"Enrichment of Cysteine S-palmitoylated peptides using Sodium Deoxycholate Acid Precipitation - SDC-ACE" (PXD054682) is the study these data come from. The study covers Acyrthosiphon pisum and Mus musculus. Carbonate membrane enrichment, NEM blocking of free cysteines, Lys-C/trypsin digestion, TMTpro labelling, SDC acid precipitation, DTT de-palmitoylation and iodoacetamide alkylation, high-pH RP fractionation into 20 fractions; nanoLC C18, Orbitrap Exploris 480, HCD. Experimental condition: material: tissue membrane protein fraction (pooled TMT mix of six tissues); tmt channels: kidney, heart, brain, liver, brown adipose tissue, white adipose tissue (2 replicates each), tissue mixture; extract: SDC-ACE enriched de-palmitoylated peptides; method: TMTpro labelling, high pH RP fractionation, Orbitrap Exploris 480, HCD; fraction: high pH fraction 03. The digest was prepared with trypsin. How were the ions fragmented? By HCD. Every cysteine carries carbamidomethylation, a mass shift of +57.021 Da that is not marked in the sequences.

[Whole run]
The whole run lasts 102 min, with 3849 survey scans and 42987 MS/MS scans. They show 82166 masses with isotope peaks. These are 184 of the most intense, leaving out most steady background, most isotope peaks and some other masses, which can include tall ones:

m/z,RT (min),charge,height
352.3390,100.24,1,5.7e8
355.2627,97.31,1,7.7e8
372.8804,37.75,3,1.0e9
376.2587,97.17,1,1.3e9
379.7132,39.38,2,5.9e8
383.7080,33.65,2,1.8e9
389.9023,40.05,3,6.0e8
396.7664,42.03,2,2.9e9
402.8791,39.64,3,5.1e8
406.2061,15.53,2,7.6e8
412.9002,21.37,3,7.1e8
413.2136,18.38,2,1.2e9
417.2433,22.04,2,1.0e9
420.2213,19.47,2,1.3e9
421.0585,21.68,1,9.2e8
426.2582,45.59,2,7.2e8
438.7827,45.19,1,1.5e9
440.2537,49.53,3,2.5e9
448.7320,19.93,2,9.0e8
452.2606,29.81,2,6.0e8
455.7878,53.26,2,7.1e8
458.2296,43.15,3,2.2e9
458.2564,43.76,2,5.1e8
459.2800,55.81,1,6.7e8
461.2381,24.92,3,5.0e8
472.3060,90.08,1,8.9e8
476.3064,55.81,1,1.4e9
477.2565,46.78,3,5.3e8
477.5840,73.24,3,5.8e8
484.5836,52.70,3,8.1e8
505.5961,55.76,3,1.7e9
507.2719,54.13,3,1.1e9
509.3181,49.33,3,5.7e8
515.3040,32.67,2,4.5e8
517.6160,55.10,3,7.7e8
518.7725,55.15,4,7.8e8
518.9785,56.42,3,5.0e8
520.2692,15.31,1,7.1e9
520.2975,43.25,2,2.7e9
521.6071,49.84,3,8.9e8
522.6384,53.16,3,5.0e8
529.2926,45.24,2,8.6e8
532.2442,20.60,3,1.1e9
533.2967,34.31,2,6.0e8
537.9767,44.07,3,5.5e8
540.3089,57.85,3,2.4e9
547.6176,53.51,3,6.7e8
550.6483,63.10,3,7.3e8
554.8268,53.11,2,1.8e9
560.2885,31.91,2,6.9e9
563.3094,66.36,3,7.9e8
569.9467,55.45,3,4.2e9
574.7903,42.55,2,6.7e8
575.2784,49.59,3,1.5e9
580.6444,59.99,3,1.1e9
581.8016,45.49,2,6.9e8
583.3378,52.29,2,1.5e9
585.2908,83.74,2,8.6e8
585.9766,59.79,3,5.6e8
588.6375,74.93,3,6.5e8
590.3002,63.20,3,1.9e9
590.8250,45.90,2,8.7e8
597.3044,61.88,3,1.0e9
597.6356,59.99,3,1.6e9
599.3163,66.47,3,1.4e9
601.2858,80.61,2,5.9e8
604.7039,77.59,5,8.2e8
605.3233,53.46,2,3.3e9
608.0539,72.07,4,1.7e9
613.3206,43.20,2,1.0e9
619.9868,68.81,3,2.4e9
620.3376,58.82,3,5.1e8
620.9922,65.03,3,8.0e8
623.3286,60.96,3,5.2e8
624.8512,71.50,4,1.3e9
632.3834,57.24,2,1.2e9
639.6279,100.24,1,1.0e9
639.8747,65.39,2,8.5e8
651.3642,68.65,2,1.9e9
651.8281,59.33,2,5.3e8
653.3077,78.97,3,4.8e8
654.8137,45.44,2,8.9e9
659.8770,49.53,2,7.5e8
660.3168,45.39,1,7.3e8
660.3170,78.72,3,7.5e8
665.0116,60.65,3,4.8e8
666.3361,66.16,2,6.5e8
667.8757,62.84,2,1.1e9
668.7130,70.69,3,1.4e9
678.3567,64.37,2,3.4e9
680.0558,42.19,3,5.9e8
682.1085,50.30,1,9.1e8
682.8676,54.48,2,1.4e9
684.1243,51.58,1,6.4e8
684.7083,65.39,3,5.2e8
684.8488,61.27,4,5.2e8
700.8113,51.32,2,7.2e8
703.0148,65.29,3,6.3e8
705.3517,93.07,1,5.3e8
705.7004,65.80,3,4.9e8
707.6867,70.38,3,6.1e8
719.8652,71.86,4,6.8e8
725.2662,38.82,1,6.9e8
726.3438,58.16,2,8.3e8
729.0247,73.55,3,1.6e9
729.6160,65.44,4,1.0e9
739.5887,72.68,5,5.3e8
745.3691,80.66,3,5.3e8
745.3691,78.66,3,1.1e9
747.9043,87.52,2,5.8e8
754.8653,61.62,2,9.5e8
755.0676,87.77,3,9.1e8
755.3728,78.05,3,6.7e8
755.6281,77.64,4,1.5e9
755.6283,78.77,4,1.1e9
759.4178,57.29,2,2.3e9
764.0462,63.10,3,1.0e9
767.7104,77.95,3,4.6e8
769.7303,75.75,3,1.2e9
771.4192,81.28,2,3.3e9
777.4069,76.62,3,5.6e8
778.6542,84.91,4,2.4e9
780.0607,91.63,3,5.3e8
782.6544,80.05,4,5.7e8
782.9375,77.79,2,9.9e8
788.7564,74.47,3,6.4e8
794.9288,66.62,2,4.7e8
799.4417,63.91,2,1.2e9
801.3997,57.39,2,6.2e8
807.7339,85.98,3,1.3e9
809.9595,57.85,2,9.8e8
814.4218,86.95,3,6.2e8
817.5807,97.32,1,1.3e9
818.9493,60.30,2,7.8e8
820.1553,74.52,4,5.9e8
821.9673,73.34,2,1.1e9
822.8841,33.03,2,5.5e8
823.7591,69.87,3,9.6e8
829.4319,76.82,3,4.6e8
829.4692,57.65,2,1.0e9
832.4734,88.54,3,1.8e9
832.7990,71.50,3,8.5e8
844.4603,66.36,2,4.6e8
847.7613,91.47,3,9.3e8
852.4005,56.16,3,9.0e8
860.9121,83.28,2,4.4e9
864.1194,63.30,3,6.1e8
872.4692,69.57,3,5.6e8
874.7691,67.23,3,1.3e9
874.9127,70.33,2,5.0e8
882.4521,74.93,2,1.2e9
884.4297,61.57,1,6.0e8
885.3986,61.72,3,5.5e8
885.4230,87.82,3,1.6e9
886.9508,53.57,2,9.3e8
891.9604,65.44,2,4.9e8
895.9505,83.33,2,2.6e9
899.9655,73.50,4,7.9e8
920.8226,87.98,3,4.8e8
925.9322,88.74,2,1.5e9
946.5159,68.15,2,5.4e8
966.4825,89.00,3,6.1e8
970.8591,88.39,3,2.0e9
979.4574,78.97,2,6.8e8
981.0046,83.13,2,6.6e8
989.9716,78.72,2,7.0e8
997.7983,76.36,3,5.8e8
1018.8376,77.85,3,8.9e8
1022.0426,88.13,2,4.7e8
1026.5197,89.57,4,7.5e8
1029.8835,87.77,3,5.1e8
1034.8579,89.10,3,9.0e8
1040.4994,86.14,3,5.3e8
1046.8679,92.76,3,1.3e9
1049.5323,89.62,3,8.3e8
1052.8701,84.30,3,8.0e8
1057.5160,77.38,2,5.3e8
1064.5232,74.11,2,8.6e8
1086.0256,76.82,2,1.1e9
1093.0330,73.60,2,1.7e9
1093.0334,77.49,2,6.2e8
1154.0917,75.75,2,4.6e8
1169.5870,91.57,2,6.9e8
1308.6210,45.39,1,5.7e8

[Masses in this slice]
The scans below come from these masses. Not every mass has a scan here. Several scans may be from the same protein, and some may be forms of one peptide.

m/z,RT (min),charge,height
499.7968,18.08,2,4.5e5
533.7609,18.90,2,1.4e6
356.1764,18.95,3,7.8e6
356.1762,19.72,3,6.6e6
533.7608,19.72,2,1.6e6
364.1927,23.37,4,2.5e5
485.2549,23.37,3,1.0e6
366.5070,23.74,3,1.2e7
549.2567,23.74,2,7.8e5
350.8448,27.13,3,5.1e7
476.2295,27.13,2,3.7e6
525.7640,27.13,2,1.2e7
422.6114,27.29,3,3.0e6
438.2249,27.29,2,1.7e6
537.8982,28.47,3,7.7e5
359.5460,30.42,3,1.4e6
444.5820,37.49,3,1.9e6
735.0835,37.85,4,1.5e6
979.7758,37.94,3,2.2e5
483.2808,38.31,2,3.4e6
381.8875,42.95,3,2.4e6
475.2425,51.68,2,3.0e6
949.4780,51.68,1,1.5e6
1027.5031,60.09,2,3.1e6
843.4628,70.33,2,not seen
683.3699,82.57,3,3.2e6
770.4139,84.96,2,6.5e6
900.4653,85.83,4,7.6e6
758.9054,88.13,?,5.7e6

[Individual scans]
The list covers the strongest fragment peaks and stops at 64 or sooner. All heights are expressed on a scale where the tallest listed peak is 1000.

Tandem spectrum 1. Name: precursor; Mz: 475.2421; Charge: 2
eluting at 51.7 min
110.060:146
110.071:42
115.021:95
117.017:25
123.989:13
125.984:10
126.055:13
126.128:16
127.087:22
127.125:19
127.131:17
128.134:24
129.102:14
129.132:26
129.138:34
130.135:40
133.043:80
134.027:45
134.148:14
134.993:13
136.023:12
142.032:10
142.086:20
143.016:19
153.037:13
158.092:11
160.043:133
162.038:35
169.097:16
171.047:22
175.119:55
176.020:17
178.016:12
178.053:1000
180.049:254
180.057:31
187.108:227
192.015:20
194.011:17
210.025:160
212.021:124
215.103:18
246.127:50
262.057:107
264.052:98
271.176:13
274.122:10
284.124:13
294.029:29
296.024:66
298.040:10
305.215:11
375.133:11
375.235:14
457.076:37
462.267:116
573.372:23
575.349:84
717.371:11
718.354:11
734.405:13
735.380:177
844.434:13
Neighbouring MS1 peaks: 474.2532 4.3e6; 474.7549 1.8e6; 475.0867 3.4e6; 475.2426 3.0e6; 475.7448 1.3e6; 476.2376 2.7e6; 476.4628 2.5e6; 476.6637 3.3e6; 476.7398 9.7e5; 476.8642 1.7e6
Assignments: 175.119 y1, 375.235 y3, 462.267 y4, 575.349 y5, 735.380 y6, 215.103 b2, 375.133 b3, 158.092 y1-NH3, 271.176 y2-NH3, 717.371 y6-H2O, 718.354 y6-NH3, 187.108 a2, 133.043 imm C(cam)
Suggested sequence: DVCLSSLR
Probability correct: 0.99
Source protein: Disco-interacting protein 2 homolog A (Dip2a, Q8BWT5)

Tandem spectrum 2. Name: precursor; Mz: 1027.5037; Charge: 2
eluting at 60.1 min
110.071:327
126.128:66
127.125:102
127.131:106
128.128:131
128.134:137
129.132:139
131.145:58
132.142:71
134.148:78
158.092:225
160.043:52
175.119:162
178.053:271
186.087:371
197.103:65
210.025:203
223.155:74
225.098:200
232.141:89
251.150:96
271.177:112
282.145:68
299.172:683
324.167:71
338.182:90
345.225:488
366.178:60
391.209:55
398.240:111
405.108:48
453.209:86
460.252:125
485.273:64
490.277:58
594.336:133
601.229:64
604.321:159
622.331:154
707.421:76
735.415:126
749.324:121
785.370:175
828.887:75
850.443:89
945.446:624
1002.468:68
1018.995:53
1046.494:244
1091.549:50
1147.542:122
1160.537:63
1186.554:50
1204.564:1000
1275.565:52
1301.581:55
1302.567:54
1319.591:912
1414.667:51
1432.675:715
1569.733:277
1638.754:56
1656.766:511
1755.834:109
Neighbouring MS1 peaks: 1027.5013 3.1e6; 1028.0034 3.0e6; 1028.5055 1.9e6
Assignments: 175.119 y1, 232.141 y2, 345.225 y3, 460.252 y4, 749.324 y6, 945.446 y8, 1046.494 y9, 1147.542 y10, 1204.564 y11, 1319.591 y12, 1432.675 y13, 1569.733 y14, 785.370 y14^2+, 1656.766 y15, 828.887 y15^2+, 1755.834 y16, 186.087 b2, 299.172 b3, 398.240 b4, 485.273 b5, 622.331 b6, 735.415 b7, 850.443 b8, 1186.554 y11-H2O, 1301.581 y12-H2O, 1302.567 y12-NH3, 1414.667 y13-H2O, 1638.754 y15-H2O, 282.145 b3-NH3, 604.321 b6-H2O, 1091.549 b11-H2O, 158.092 a2, 271.177 a3, 594.336 a6, 707.421 a7, 1018.995 p-NH3^2+, 197.103 int(SH-CO), 223.155 int(HL-CO), 225.098 int(SH), 251.150 int(HL), 324.167 int(VSH), 338.182 int(SHL), 366.178 int(HLD), 405.108 int(CED), 453.209 int(SHLD), 601.229 int(PVCED), 110.071 imm H
Suggested sequence: NALVSHLDGTTPVCEDIGR
Probability correct: 0.99
Source protein: Cytochrome b-c1 complex subunit 1, mitochondrial (Uqcrc1, Q9CZ13)

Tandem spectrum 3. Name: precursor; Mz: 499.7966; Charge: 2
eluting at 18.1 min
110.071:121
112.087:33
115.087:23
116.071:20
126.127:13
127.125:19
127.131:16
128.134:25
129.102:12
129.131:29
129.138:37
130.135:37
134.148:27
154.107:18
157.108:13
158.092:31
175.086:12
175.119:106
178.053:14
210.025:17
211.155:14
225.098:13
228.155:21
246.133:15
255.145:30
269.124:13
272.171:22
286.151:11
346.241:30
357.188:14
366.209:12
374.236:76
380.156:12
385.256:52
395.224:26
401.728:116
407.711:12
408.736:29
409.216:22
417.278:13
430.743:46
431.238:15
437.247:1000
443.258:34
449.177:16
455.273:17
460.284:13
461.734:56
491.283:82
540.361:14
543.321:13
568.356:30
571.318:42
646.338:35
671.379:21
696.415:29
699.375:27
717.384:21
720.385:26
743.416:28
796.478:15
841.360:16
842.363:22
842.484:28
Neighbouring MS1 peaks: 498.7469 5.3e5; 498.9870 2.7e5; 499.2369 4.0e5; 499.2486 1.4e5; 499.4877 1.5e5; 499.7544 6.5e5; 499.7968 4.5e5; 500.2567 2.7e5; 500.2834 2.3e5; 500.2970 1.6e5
Assignments: 175.119 y1, 431.238 y3, 743.416 y6, 842.484 y7, 455.273 b4, 568.356 b5, 696.415 b6, 157.108 y1-H2O, 158.092 y1-NH3, 286.151 y2-NH3, 540.361 a5, 491.283 p-NH3^2+, 112.087 imm R-NH3
Suggested sequence: RVQALQQR
Probability correct: 0.90
Source protein: cGMP-dependent 3',5'-cyclic phosphodiesterase (Pde2a, Q922S4)

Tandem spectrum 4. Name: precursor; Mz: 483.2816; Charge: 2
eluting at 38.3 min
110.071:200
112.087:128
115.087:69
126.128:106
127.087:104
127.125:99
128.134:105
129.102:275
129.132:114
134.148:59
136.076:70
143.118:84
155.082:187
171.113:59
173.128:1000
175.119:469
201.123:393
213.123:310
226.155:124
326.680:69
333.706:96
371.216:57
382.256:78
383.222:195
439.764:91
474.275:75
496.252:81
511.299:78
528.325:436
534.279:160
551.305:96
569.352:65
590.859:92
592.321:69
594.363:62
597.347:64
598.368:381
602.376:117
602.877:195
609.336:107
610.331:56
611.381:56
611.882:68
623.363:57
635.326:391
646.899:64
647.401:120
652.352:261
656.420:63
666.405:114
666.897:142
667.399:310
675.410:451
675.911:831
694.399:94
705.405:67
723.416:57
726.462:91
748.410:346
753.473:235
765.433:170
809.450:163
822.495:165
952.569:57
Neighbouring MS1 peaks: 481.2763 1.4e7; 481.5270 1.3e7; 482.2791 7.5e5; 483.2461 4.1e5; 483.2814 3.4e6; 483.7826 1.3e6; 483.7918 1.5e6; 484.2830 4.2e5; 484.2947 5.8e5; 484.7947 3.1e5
Assignments: 175.119 y1, 551.305 y4, 652.352 y5, 326.680 y5^2+, 765.433 y6, 383.222 y6^2+, 439.764 y7^2+, 201.123 b2, 371.216 y3-NH3, 534.279 y4-NH3, 635.326 y5-NH3, 748.410 y6-NH3, 173.128 a2, 474.275 p-H2O^2+, 112.087 imm R-NH3, 136.076 imm Y
Suggested sequence: SLLTYGRR
Probability correct: 0.98
Source protein: Cytochrome b-c1 complex subunit 1, mitochondrial (Uqcrc1, Q9CZ13)

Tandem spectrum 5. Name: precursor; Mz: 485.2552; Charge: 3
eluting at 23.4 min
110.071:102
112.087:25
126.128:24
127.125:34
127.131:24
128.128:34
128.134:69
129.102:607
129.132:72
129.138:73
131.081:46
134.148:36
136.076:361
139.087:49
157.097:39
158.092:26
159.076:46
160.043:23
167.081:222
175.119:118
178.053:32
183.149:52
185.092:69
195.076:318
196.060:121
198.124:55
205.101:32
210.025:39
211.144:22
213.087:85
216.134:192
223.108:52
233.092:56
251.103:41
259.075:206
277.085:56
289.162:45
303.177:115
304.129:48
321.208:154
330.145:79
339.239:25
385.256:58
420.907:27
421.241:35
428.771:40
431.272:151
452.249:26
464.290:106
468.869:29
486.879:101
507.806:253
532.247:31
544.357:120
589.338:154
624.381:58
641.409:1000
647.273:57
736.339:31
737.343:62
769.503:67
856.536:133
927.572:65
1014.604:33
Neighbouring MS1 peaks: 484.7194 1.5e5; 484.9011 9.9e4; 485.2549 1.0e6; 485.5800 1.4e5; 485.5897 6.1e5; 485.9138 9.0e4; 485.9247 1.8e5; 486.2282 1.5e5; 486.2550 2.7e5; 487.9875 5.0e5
Assignments: 175.119 y1, 303.177 y3, 431.272 y4, 544.357 y5, 641.409 y6, 321.208 y6^2+, 769.503 y7, 385.256 y7^2+, 856.536 y8, 428.771 y8^2+, 927.572 y9, 464.290 y9^2+, 1014.604 y10, 507.806 y10^2+, 589.338 y11^2+, 277.085 b2, 158.092 y1-NH3, 624.381 y6-NH3, 213.087 b2-CH4SO, 259.075 b2-H2O, 131.081 int(SA-CO), 159.076 int(SA), 183.149 int(PL-CO), 198.124 int(SK-H2O), 211.144 int(PL), 216.134 int(SK), 223.108 int(YS-CO), 233.092 int(YS-H2O), 251.103 int(YS), 339.239 int(KPL), 112.087 imm R-NH3, 136.076 imm Y
Suggested sequence: EM[+15.9949]YSASKPLKGAR
Probability correct: 0.99
Source protein: Adenosylhomocysteinase (Ahcy, P50247)

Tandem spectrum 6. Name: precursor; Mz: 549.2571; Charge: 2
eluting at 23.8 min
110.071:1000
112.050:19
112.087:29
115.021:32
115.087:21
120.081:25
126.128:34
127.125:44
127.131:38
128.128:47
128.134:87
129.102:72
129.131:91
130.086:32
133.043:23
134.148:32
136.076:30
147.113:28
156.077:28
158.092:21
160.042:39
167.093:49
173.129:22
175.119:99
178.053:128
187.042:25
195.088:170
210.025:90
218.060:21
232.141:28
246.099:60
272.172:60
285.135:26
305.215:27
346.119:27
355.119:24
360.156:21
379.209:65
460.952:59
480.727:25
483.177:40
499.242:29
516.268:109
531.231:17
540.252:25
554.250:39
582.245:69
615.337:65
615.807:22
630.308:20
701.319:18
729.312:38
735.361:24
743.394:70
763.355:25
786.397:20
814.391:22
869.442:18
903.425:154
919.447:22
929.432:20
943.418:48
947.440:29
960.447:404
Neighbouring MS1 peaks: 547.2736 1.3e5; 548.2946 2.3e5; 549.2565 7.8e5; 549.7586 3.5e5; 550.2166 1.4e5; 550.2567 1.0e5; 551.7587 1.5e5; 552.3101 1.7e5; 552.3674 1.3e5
Assignments: 175.119 y1, 232.141 y2, 379.209 y3, 516.268 y4, 615.337 y5, 743.394 y6, 903.425 y7, 960.447 y8, 480.727 y8^2+, 195.088 b2, 355.119 b3, 483.177 b4, 582.245 b5, 360.156 b6^2+, 158.092 y1-NH3, 499.242 y4-NH3, 943.418 y8-NH3, 167.093 a2, 554.250 a5, 540.252 p-H2O^2+, 218.060 int(GC), 285.135 int(HF), 346.119 int(GCQ), 110.071 imm H, 112.087 imm R-NH3, 120.081 imm F, 133.043 imm C(cam)
Suggested sequence: HGCQVHFGR
Probability correct: 0.99
Source protein: Glycogen [starch] synthase, liver (Gys2, Q8VCB3)

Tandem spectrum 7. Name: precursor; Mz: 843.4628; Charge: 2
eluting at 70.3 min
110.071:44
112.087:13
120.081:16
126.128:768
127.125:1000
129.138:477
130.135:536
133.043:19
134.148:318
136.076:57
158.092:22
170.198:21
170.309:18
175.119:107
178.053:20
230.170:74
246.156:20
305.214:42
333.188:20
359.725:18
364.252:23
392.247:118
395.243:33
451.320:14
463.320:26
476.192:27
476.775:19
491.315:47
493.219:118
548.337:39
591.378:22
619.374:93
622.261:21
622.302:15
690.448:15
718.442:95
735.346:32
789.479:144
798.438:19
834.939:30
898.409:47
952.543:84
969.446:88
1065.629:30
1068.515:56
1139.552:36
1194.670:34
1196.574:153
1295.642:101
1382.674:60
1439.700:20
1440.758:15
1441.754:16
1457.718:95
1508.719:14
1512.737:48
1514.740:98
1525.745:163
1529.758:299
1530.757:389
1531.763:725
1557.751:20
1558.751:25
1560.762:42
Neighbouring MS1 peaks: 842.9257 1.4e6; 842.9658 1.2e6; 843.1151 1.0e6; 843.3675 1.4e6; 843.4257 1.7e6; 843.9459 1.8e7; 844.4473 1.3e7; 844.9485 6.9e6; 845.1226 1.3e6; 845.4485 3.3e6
Assignments: -
Suggested sequence: unknown

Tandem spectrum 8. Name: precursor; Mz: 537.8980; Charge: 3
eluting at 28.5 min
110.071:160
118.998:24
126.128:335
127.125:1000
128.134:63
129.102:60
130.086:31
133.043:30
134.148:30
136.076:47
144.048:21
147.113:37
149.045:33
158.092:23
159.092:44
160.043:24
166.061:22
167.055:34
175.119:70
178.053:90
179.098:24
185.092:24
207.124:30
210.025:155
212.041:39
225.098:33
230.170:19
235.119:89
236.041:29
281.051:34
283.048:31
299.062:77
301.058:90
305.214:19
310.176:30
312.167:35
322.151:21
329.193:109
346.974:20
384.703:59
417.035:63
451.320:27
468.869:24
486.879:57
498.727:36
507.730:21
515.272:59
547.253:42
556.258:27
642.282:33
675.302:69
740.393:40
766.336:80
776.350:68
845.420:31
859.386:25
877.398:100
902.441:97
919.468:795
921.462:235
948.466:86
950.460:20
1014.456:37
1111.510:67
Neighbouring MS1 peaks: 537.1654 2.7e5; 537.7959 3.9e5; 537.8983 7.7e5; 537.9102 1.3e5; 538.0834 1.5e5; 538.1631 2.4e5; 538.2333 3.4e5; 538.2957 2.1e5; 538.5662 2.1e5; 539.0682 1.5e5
Assignments: 175.119 y1, 329.193 y3, 515.272 y4, 675.302 y5, 776.350 y6, 877.398 y7, 1014.456 y8, 507.730 y8^2+, 1111.510 y9, 556.258 y9^2+, 158.092 y1-NH3, 312.167 y3-NH3, 859.386 y7-H2O, 498.727 y8-H2O^2+, 547.253 y9-H2O^2+, 110.071 imm H, 133.043 imm C(cam), 159.092 imm W
Suggested sequence: M[+15.9949]ESHPHTTCWPGR
Probability correct: 0.99
Source protein: Citron Rho-interacting kinase (Cit, P49025)

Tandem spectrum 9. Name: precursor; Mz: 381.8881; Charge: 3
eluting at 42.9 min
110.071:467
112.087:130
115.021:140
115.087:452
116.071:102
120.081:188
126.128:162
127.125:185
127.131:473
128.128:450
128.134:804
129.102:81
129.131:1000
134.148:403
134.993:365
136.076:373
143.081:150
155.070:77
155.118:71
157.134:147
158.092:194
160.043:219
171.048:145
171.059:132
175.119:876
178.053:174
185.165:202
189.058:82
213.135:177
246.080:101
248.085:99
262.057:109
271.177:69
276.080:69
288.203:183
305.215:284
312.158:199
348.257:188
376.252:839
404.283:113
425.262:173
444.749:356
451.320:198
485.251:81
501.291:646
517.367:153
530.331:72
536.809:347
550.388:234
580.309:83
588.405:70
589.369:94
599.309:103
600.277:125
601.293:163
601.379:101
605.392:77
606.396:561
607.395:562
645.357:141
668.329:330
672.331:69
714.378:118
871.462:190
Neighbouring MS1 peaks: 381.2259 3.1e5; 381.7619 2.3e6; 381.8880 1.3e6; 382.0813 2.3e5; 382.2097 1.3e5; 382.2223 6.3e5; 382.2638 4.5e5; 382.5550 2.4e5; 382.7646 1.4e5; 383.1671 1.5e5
Assignments: 175.119 y1, 288.203 y2, 530.331 y4, 645.357 y5, 444.749 y7^2+, 501.291 y8^2+, 536.809 y9^2+, 143.081 b2, 158.092 y1-NH3, 271.177 y2-NH3, 871.462 y7-NH3, 115.087 a2, 112.087 imm R-NH3
Suggested sequence: AALSRDEILR
Probability correct: 0.98
Source protein: Adenylyltransferase and sulfurtransferase MOCS3 (Mocs3, A2BDX3)

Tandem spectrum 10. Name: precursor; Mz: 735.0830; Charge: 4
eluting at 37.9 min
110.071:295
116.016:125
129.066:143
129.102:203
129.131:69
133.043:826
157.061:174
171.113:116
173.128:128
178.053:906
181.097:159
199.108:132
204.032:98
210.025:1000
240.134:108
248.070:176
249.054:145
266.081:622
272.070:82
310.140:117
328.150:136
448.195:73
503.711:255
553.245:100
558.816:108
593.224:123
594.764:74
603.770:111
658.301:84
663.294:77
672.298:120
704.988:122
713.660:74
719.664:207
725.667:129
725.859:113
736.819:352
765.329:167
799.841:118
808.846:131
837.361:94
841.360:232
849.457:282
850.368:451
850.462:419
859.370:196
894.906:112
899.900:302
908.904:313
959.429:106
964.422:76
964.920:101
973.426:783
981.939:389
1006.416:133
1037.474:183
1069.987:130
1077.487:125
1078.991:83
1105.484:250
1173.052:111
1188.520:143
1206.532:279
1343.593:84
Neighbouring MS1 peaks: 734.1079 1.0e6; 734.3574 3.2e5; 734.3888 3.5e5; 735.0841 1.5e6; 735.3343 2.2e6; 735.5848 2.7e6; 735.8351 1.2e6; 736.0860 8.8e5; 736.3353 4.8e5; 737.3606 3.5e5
Assignments: 266.081 y2, 593.224 y5, 1006.416 b8, 503.711 b8^2+, 1105.484 b9, 553.245 b9^2+, 1206.532 b10, 603.770 b10^2+, 1343.593 b11, 672.298 b11^2+, 736.819 b12^2+, 765.329 b13^2+, 808.846 b14^2+, 859.370 b15^2+, 908.904 b16^2+, 973.426 b17^2+, 1037.474 b18^2+, 725.667 b19^3+, 1173.052 b21^2+, 248.070 y2-H2O, 1188.520 b10-H2O, 594.764 b10-H2O^2+, 663.294 b11-H2O^2+, 799.841 b14-H2O^2+, 850.368 b15-H2O^2+, 899.900 b16-H2O^2+, 964.422 b17-H2O^2+, 964.920 b17-NH3^2+, 1078.991 b19-H2O^2+, 1077.487 a9, 171.113 int(VA), 181.097 int(PT-H2O), 199.108 int(PT), 310.140 int(PTE-H2O), 328.150 int(PTE), 110.071 imm H, 133.043 imm C(cam)
Suggested sequence: SHRSYSCQVTHEGSTVEKTVAPTECS
Probability correct: 0.99
Source protein: IgL2 (IGLC2, A0A4E9FSP6)

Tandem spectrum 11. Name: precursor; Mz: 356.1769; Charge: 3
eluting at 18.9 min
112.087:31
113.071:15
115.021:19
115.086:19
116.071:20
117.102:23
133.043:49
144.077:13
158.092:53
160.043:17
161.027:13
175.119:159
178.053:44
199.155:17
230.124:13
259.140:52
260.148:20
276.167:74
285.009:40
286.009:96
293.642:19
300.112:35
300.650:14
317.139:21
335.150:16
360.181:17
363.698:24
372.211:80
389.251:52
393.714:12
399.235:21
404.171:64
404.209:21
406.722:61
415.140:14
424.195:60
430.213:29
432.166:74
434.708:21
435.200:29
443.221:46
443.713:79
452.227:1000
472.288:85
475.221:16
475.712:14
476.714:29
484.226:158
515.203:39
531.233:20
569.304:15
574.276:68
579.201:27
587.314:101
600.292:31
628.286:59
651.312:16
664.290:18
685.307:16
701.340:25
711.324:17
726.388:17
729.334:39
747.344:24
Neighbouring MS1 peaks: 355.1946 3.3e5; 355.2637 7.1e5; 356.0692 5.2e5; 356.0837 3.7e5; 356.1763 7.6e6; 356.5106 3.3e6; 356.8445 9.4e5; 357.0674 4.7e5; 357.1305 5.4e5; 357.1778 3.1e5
Assignments: 175.119 y1, 276.167 y2, 389.251 y3, 651.312 y5, 404.209 y6^2+, 484.226 y7^2+, 531.233 b4, 158.092 y1-NH3, 259.140 y2-NH3, 472.288 y4-CH4SO, 587.314 y5-CH4SO, 372.211 y6-CH4SO^2+, 452.227 y7-CH4SO^2+, 475.221 y7-H2O^2+, 475.712 y7-NH3^2+, 112.087 imm R-NH3, 133.043 imm C(cam)
Suggested sequence: VCRDM[+15.9949]ITR
Probability correct: 0.99
Source protein: Polyadenylate-binding protein 1 (Pabpc1, P29341)

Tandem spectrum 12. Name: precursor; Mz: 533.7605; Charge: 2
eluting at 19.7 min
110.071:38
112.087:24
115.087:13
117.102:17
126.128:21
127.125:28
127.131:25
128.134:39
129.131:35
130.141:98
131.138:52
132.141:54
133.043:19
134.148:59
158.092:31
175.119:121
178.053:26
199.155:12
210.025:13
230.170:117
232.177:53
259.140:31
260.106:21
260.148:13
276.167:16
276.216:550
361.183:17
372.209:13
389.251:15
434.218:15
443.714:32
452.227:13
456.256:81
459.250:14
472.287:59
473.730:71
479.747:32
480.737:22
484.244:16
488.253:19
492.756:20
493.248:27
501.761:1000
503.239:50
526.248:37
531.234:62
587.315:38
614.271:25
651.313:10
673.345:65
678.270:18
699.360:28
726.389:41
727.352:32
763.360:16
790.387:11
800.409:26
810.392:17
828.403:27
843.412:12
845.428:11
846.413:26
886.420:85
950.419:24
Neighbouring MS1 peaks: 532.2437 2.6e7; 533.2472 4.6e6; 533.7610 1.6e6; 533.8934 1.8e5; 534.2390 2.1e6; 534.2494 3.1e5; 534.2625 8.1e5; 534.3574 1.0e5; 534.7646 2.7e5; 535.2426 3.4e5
Same neutral mass as scan 11, at another charge. Shared peaks include that scan's b4, y1, y2, y3 and y5.
Assignments: 175.119 y1, 276.167 y2, 389.251 y3, 651.313 y5, 260.106 b2, 531.234 b4, 678.270 b5, 158.092 y1-NH3, 259.140 y2-NH3, 472.287 y4-CH4SO, 587.315 y5-CH4SO, 790.387 y6-NH3, 950.419 y7-NH3, 614.271 b5-CH4SO, 727.352 b6-CH4SO, 828.403 b7-CH4SO, 503.239 a4, 501.761 p-CH4SO^2+, 112.087 imm R-NH3, 133.043 imm C(cam)
Suggested sequence: VCRDM[+15.9949]ITR
Probability correct: 0.90
Source protein: Polyadenylate-binding protein 1 (Pabpc1, P29341)

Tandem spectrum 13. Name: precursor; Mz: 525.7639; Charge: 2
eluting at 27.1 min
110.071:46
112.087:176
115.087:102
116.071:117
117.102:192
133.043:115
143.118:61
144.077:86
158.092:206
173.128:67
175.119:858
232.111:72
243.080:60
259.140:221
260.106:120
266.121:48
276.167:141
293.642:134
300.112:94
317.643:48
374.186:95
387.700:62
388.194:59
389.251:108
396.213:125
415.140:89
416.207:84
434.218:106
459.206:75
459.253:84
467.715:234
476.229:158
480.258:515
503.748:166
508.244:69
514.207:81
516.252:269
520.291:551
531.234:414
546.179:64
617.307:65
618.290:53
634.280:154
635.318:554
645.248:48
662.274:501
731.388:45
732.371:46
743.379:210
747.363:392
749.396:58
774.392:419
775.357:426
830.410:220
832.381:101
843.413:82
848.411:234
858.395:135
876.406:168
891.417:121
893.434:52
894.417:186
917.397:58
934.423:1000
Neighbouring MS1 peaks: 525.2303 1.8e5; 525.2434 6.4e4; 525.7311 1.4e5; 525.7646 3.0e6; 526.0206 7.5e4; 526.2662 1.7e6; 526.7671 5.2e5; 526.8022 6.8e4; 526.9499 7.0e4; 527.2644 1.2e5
Relative to scan 12, the neutral mass is about 15.99 Da lighter. Shared peaks include scan 12's b2, b4, y1, y2 and y3. Moved by the same mass: that scan's b5 to 662.274, y5 to 635.318.
Assignments: 175.119 y1, 276.167 y2, 389.251 y3, 520.291 y4, 635.318 y5, 396.213 y6^2+, 476.229 y7^2+, 260.106 b2, 416.207 b3, 531.234 b4, 266.121 b4^2+, 662.274 b5, 775.357 b6, 876.406 b7, 158.092 y1-NH3, 259.140 y2-NH3, 617.307 y5-H2O, 618.290 y5-NH3, 774.392 y6-NH3, 387.700 y6-NH3^2+, 934.423 y7-NH3, 467.715 y7-NH3^2+, 514.207 b4-NH3, 645.248 b5-NH3, 858.395 b7-H2O, 232.111 a2, 634.280 a5, 747.363 a6, 848.411 a7, 112.087 imm R-NH3, 133.043 imm C(cam)
Suggested sequence: VCRDMITR
Probability correct: 0.99
Source protein: Polyadenylate-binding protein 1 (Pabpc1, P29341)

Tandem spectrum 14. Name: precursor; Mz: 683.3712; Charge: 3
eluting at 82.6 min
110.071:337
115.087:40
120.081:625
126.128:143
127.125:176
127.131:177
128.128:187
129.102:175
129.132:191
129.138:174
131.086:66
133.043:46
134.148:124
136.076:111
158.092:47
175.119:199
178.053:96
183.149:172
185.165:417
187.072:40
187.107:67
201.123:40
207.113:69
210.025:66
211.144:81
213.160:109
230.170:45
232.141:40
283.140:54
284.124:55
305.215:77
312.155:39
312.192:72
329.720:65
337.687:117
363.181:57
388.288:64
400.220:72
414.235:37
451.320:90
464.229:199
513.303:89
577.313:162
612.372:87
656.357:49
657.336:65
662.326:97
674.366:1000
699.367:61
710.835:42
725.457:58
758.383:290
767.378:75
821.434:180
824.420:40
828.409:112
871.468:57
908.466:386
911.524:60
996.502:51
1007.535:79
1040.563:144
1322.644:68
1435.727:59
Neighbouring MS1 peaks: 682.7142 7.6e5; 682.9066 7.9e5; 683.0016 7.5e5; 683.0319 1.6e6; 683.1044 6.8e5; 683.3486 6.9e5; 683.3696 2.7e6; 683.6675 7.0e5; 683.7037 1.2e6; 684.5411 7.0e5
Assignments: 175.119 y1, 232.141 y2, 363.181 y3, 464.229 y4, 577.313 y5, 674.366 y6, 337.687 y6^2+, 821.434 y7, 908.466 y8, 1007.535 y9, 1322.644 y12, 1435.727 y13, 213.160 b2, 513.303 b5, 612.372 b6, 725.457 b7, 911.524 b9, 1040.563 b10, 158.092 y1-NH3, 656.357 y6-H2O, 657.336 y6-NH3, 185.165 a2, 183.149 int(PL-CO), 187.072 int(GE), 187.107 int(VS), 211.144 int(PL), 312.192 int(PLT), 400.220 int(GDKV), 414.235 int(IGDK), 120.081 imm F
Suggested sequence: VIGDKVLGEEVSFPLTMGR as its M+1 isotope
Probability correct: 0.99
Source protein: cGMP-dependent 3',5'-cyclic phosphodiesterase (Pde2a, Q922S4)

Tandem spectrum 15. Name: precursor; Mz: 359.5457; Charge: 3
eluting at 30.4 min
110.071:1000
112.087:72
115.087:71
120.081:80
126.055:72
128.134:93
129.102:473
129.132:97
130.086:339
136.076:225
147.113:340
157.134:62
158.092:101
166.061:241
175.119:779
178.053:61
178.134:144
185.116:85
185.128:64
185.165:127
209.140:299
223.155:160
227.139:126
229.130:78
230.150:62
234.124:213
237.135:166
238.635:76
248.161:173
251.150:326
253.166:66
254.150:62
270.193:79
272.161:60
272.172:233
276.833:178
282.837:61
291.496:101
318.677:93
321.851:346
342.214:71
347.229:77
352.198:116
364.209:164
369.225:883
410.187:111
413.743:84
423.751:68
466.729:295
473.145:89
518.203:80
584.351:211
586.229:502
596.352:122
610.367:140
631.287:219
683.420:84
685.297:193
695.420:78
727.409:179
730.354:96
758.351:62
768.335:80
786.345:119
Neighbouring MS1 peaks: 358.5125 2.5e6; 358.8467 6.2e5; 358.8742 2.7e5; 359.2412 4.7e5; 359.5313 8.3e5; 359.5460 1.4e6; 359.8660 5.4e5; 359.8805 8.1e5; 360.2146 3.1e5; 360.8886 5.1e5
Assignments: -
Suggested sequence: not identified

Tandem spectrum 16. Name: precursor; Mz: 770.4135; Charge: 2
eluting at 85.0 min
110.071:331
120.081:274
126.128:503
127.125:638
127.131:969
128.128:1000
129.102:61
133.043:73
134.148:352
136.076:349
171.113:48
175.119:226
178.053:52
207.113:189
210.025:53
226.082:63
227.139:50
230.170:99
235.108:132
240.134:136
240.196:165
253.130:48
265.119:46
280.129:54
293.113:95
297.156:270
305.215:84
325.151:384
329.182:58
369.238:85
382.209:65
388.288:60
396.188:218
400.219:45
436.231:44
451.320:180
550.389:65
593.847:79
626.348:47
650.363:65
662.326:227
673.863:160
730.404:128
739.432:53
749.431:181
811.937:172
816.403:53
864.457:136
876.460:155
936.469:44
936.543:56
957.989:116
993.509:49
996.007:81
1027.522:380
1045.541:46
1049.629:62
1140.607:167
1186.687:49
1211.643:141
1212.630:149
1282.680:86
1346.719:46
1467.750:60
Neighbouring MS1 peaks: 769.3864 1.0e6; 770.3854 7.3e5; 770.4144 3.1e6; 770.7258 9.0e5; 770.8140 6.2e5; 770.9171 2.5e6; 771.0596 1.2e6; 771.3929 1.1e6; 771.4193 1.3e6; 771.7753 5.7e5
Assignments: 175.119 y1, 436.231 y3, 650.363 y5, 749.431 y6, 864.457 y7, 1027.522 y8, 1140.607 y9, 1211.643 y10, 1282.680 y11, 329.182 b4, 400.219 b5, 240.134 b3-H2O, 382.209 b5-H2O, 120.081 imm F, 136.076 imm Y
Suggested sequence: GTVAAIYDVTLNFR
Probability correct: 0.99
Source protein: 1-acyl-sn-glycerol-3-phosphate acyltransferase gamma (Agpat3, Q9D517)

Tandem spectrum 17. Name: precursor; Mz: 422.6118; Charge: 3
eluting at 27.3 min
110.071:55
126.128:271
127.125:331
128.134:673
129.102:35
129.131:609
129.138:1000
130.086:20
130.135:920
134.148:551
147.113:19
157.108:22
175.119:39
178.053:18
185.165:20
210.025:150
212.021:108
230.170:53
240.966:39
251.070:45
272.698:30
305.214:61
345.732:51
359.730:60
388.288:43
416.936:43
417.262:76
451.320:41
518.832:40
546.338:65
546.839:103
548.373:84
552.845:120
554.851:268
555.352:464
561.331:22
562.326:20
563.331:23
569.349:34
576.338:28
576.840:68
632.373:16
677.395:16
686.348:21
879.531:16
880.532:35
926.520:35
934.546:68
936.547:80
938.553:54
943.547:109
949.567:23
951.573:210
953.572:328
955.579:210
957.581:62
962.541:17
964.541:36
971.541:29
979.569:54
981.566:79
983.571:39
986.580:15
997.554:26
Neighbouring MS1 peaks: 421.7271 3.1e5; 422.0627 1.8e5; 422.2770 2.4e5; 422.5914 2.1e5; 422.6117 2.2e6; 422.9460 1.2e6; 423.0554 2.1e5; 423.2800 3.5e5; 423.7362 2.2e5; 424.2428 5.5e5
Assignments: -
Suggested sequence: unassigned

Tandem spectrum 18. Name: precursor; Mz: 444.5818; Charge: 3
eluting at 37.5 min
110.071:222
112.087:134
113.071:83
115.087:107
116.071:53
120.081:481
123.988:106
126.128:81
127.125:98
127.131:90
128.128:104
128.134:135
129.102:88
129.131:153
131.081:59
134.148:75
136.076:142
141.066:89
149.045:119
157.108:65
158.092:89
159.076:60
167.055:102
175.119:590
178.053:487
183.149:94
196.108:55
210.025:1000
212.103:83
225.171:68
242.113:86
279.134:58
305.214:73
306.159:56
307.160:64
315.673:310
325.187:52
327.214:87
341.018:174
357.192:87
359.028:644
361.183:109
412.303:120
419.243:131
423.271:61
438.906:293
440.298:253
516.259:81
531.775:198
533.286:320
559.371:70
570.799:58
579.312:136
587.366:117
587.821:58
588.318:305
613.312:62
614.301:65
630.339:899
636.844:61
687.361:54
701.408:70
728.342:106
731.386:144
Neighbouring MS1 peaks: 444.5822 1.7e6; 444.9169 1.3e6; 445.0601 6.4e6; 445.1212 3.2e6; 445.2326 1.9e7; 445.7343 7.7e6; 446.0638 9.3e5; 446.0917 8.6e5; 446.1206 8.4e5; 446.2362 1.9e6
Assignments: 175.119 y1, 361.183 y3, 531.775 y9^2+, 588.318 y10^2+, 327.214 b3, 440.298 b4, 587.366 b5, 701.408 b6, 579.312 b10^2+, 157.108 y1-H2O, 158.092 y1-NH3, 613.312 y5-H2O, 614.301 y5-NH3, 307.160 y5-H2O^2+, 728.342 y6-NH3, 423.271 b4-NH3, 570.799 b10-NH3^2+, 412.303 a4, 559.371 a5, 438.906 p-NH3^3+, 112.087 imm R-NH3, 120.081 imm F
Suggested sequence: RIGLFNNRADR
Probability correct: 0.99
Source protein: Glycogen [starch] synthase, liver (Gys2, Q8VCB3)

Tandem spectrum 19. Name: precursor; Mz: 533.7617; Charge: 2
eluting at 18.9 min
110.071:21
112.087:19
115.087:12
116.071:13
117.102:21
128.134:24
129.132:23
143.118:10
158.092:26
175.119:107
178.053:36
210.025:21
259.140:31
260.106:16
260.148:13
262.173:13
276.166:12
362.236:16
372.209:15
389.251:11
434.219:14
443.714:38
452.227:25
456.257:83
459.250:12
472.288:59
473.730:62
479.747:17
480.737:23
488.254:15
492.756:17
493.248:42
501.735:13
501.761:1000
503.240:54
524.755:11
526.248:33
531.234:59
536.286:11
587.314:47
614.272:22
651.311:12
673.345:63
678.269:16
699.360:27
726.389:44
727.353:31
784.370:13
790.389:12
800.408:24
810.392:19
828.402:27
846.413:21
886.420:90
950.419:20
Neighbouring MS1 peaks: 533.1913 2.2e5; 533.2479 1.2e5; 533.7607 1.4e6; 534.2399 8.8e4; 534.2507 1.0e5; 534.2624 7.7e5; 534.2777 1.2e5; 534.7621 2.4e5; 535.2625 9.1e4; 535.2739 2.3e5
The same neutral mass as scan 11, in a different charge state and at about the same time. The peaks in common include that scan's b4, y1, y2, y3 and y5.
Assignments: 175.119 y1, 276.166 y2, 389.251 y3, 536.286 y4, 651.311 y5, 260.106 b2, 531.234 b4, 678.269 b5, 158.092 y1-NH3, 259.140 y2-NH3, 472.288 y4-CH4SO, 587.314 y5-CH4SO, 790.389 y6-NH3, 950.419 y7-NH3, 614.272 b5-CH4SO, 727.353 b6-CH4SO, 828.402 b7-CH4SO, 503.240 a4, 501.761 p-CH4SO^2+, 524.755 p-H2O^2+, 112.087 imm R-NH3
Suggested sequence: VCRDM[+15.9949]ITR
Probability correct: 0.90
Source protein: Polyadenylate-binding protein 1 (Pabpc1, P29341)

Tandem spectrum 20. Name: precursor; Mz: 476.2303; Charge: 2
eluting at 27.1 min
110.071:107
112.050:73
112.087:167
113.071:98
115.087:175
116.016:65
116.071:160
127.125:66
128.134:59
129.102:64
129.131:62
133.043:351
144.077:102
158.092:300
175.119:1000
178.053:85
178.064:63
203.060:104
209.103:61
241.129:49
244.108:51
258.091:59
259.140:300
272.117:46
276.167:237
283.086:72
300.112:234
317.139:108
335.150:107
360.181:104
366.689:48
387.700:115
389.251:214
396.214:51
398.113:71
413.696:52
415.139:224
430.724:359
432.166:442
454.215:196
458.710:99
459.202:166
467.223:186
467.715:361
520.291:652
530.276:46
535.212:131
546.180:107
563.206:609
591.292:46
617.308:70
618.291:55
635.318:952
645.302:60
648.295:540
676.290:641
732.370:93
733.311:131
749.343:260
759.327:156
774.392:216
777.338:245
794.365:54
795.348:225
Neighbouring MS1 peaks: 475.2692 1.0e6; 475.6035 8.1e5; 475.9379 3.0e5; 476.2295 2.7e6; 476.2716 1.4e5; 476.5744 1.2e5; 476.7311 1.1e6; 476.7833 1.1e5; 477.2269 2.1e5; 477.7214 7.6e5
Against scan 13, the neutral mass is about 99.07 Da lighter. The two peak together, so the shorter may have broken off the longer in the ion source. Recurring here: that scan's y1, y2, y3, y4, y5 and y6^2+. Shifted by that mass: that scan's b3 to 317.139 (b2 here), b4 to 432.166 (b3 here), b5 to 563.206 (b4 here), b6 to 676.290 (b5 here), b7 to 777.338 (b6 here).
Assignments: 175.119 y1, 276.167 y2, 389.251 y3, 520.291 y4, 635.318 y5, 396.214 y6^2+, 317.139 b2, 432.166 b3, 563.206 b4, 676.290 b5, 777.338 b6, 158.092 y1-NH3, 259.140 y2-NH3, 617.308 y5-H2O, 618.291 y5-NH3, 774.392 y6-NH3, 387.700 y6-NH3^2+, 300.112 b2-NH3, 415.139 b3-NH3, 546.180 b4-NH3, 759.327 b6-H2O, 133.043 a1, 535.212 a4, 648.295 a5, 749.343 a6, 467.223 p-H2O^2+, 467.715 p-NH3^2+, 112.087 imm R-NH3
Suggested sequence: CRDMITR
Probability correct: 0.99
Source protein: Polyadenylate-binding protein 1 (Pabpc1, P29341)

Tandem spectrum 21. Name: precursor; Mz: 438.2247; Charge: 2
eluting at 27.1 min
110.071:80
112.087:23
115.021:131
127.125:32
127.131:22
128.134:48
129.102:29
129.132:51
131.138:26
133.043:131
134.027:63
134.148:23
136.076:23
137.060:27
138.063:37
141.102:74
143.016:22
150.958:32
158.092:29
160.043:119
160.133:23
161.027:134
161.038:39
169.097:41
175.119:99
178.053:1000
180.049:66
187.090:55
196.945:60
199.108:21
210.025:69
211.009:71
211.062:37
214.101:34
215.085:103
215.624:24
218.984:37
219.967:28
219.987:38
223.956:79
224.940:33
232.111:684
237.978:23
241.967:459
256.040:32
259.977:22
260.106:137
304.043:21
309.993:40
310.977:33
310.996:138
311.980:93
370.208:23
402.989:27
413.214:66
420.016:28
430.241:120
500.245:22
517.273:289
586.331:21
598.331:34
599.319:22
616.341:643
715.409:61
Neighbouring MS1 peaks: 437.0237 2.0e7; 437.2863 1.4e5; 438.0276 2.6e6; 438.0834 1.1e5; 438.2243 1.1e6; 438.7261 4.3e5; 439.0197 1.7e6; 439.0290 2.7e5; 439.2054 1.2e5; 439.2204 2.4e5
Assignments: 175.119 y1, 430.241 y4, 215.624 y4^2+, 517.273 y5, 616.341 y6, 715.409 y7, 260.106 b2, 158.092 y1-NH3, 413.214 y4-NH3, 500.245 y5-NH3, 598.331 y6-H2O, 599.319 y6-NH3, 133.043 a1, 232.111 a2, 112.087 imm R-NH3
Suggested sequence: CVVSPTGR
Probability correct: 0.99
Source protein: Lysophospholipase-like protein 1 (Lyplal1, Q3UFF7)

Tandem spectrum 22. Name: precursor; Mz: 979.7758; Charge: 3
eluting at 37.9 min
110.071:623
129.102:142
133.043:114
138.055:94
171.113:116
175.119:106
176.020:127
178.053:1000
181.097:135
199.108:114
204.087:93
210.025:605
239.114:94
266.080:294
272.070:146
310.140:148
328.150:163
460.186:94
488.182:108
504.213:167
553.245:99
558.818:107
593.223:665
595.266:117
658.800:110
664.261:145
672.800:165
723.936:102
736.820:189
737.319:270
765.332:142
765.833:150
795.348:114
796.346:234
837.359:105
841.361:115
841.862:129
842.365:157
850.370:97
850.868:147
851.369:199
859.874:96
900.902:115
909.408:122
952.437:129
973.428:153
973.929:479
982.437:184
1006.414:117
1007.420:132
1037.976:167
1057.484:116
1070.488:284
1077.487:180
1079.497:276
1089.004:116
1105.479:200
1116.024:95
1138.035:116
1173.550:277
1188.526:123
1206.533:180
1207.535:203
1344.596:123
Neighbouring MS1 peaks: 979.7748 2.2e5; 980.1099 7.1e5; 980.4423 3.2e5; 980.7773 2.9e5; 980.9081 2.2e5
The same neutral mass as scan 10, at another charge and at about the same time. The peaks in common include scan 10's b9, b9^2+, b10, b12^2+, b13^2+, b17^2+, y2 and y5.
Assignments: 266.080 y2, 593.223 y5, 664.261 y6, 1006.414 b8, 1105.479 b9, 553.245 b9^2+, 1206.533 b10, 736.820 b12^2+, 765.332 b13^2+, 973.428 b17^2+, 1188.526 b10-H2O, 850.370 b15-H2O^2+, 1077.487 a9, 310.140 int(PTE-H2O), 328.150 int(PTE), 488.182 int(PTEC), 110.071 imm H, 133.043 imm C(cam), 737.319 b12^2+ M+1, 765.833 b13^2+ M+1, 850.868 b15-H2O^2+ M+1, 851.369 b15-H2O^2+ M+2, 1007.420 b8 M+1, 1207.535 b10 M+1
Suggested sequence: SHRSYSCQVTHEGSTVEKTVAPTECS
Probability correct: 0.90
Source protein: IgL2 (IGLC2, A0A4E9FSP6)

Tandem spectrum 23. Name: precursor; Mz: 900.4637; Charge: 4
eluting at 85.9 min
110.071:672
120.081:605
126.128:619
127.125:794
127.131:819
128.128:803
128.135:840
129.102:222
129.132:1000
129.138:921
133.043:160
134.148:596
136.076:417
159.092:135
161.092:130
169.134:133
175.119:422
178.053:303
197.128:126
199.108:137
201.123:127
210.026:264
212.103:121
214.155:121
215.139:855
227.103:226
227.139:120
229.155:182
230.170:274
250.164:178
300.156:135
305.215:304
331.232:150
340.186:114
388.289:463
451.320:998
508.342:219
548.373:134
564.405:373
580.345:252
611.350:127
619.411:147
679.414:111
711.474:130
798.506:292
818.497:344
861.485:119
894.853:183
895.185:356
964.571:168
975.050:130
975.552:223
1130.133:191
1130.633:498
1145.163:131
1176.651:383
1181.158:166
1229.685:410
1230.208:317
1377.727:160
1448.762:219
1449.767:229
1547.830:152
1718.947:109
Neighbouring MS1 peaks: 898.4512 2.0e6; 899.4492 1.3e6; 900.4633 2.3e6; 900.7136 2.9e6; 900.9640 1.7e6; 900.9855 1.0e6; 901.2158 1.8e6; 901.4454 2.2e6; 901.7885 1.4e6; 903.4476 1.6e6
Assignments: 175.119 y1, 964.571 y8, 1176.651 y10, 1377.727 y12, 1448.762 y13, 1547.830 y14, 110.071 imm H, 133.043 imm C(cam), 1449.767 y13 M+1
Suggested sequence: SSKKM[+15.9949]VNSVEGCADDALAGLVASNPDLQLLQGHR as its M+2 isotope
Probability correct: 0.55
Other contenders: SSKKM[+15.9949]VN[+0.9840]SVEGCADDALAGLVASNPDLQLLQGHR as its M+1 isotope 0.05
Either deamidation, or the instrument picked a heavier isotope.
Source protein: Triokinase/FMN cyclase (Tkfc, Q8VC30), if the peptide is right

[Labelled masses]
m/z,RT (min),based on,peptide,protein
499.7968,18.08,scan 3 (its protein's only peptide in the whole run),RVQALQQR,Pde2a (rests on one peptide)
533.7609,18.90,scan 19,VCRDM[+15.9949]ITR,Pabpc1
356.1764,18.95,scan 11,VCRDM[+15.9949]ITR,Pabpc1
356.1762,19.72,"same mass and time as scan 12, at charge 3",VCRDM[+15.9949]ITR,Pabpc1
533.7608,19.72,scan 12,VCRDM[+15.9949]ITR,Pabpc1
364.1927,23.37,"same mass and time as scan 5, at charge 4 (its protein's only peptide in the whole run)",EM[+15.9949]YSASKPLKGAR,Ahcy (rests on one peptide)
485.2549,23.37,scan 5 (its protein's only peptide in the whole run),EM[+15.9949]YSASKPLKGAR,Ahcy (rests on one peptide)
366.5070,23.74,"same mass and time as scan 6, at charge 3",HGCQVHFGR,Gys2
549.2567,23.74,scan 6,HGCQVHFGR,Gys2
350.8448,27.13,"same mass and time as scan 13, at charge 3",VCRDMITR,Pabpc1
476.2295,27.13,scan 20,CRDMITR,Pabpc1
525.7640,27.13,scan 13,VCRDMITR,Pabpc1
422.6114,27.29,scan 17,unknown,-
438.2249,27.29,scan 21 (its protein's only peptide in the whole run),CVVSPTGR,Lyplal1 (rests on one peptide)
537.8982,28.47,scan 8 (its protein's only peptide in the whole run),M[+15.9949]ESHPHTTCWPGR,Cit (rests on one peptide)
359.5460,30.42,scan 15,unknown,-
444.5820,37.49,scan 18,RIGLFNNRADR,Gys2
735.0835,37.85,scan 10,SHRSYSCQVTHEGSTVEKTVAPTECS,IGLC2
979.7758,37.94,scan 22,SHRSYSCQVTHEGSTVEKTVAPTECS,IGLC2
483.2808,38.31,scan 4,SLLTYGRR,Uqcrc1
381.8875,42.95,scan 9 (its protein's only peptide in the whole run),AALSRDEILR,Mocs3 (rests on one peptide)
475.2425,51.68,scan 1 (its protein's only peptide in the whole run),DVCLSSLR,Dip2a (rests on one peptide)
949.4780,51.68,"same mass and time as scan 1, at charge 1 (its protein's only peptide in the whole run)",DVCLSSLR,Dip2a (rests on one peptide)
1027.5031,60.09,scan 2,NALVSHLDGTTPVCEDIGR,Uqcrc1
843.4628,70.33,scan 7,unknown,-
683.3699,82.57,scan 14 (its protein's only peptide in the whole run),VIGDKVLGEEVSFPLTMGR as its M+1 isotope,Pde2a (rests on one peptide)
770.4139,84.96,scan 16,GTVAAIYDVTLNFR,Agpat3
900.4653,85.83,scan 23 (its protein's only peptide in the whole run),SSKKM[+15.9949]VNSVEGCADDALAGLVASNPDLQLLQGHR as its M+2 isotope (uncertain),"Tkfc, if the peptide is right (rests on one peptide)"
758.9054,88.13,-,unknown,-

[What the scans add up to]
- Scans 2 and 4: 2 peptides of Cytochrome b-c1 complex subunit 1, mitochondrial (Uqcrc1, Q9CZ13). These scans cover residues 397-423 of its 480 residues.
- Scans 3 and 14: 2 peptides of cGMP-dependent 3',5'-cyclic phosphodiesterase (Pde2a, Q922S4). These scans cover residues 188-195 and 272-290 of its 939 residues.
- Scans 6 and 18: 2 peptides of Glycogen [starch] synthase, liver (Gys2, Q8VCB3). These scans cover residues 98-106 and 462-472 of its 704 residues.
- Scans 11, 12, 13, 19 and 20: 2 peptides of Polyadenylate-binding protein 1 (Pabpc1, P29341). These scans cover residues 42-49 of its 636 residues.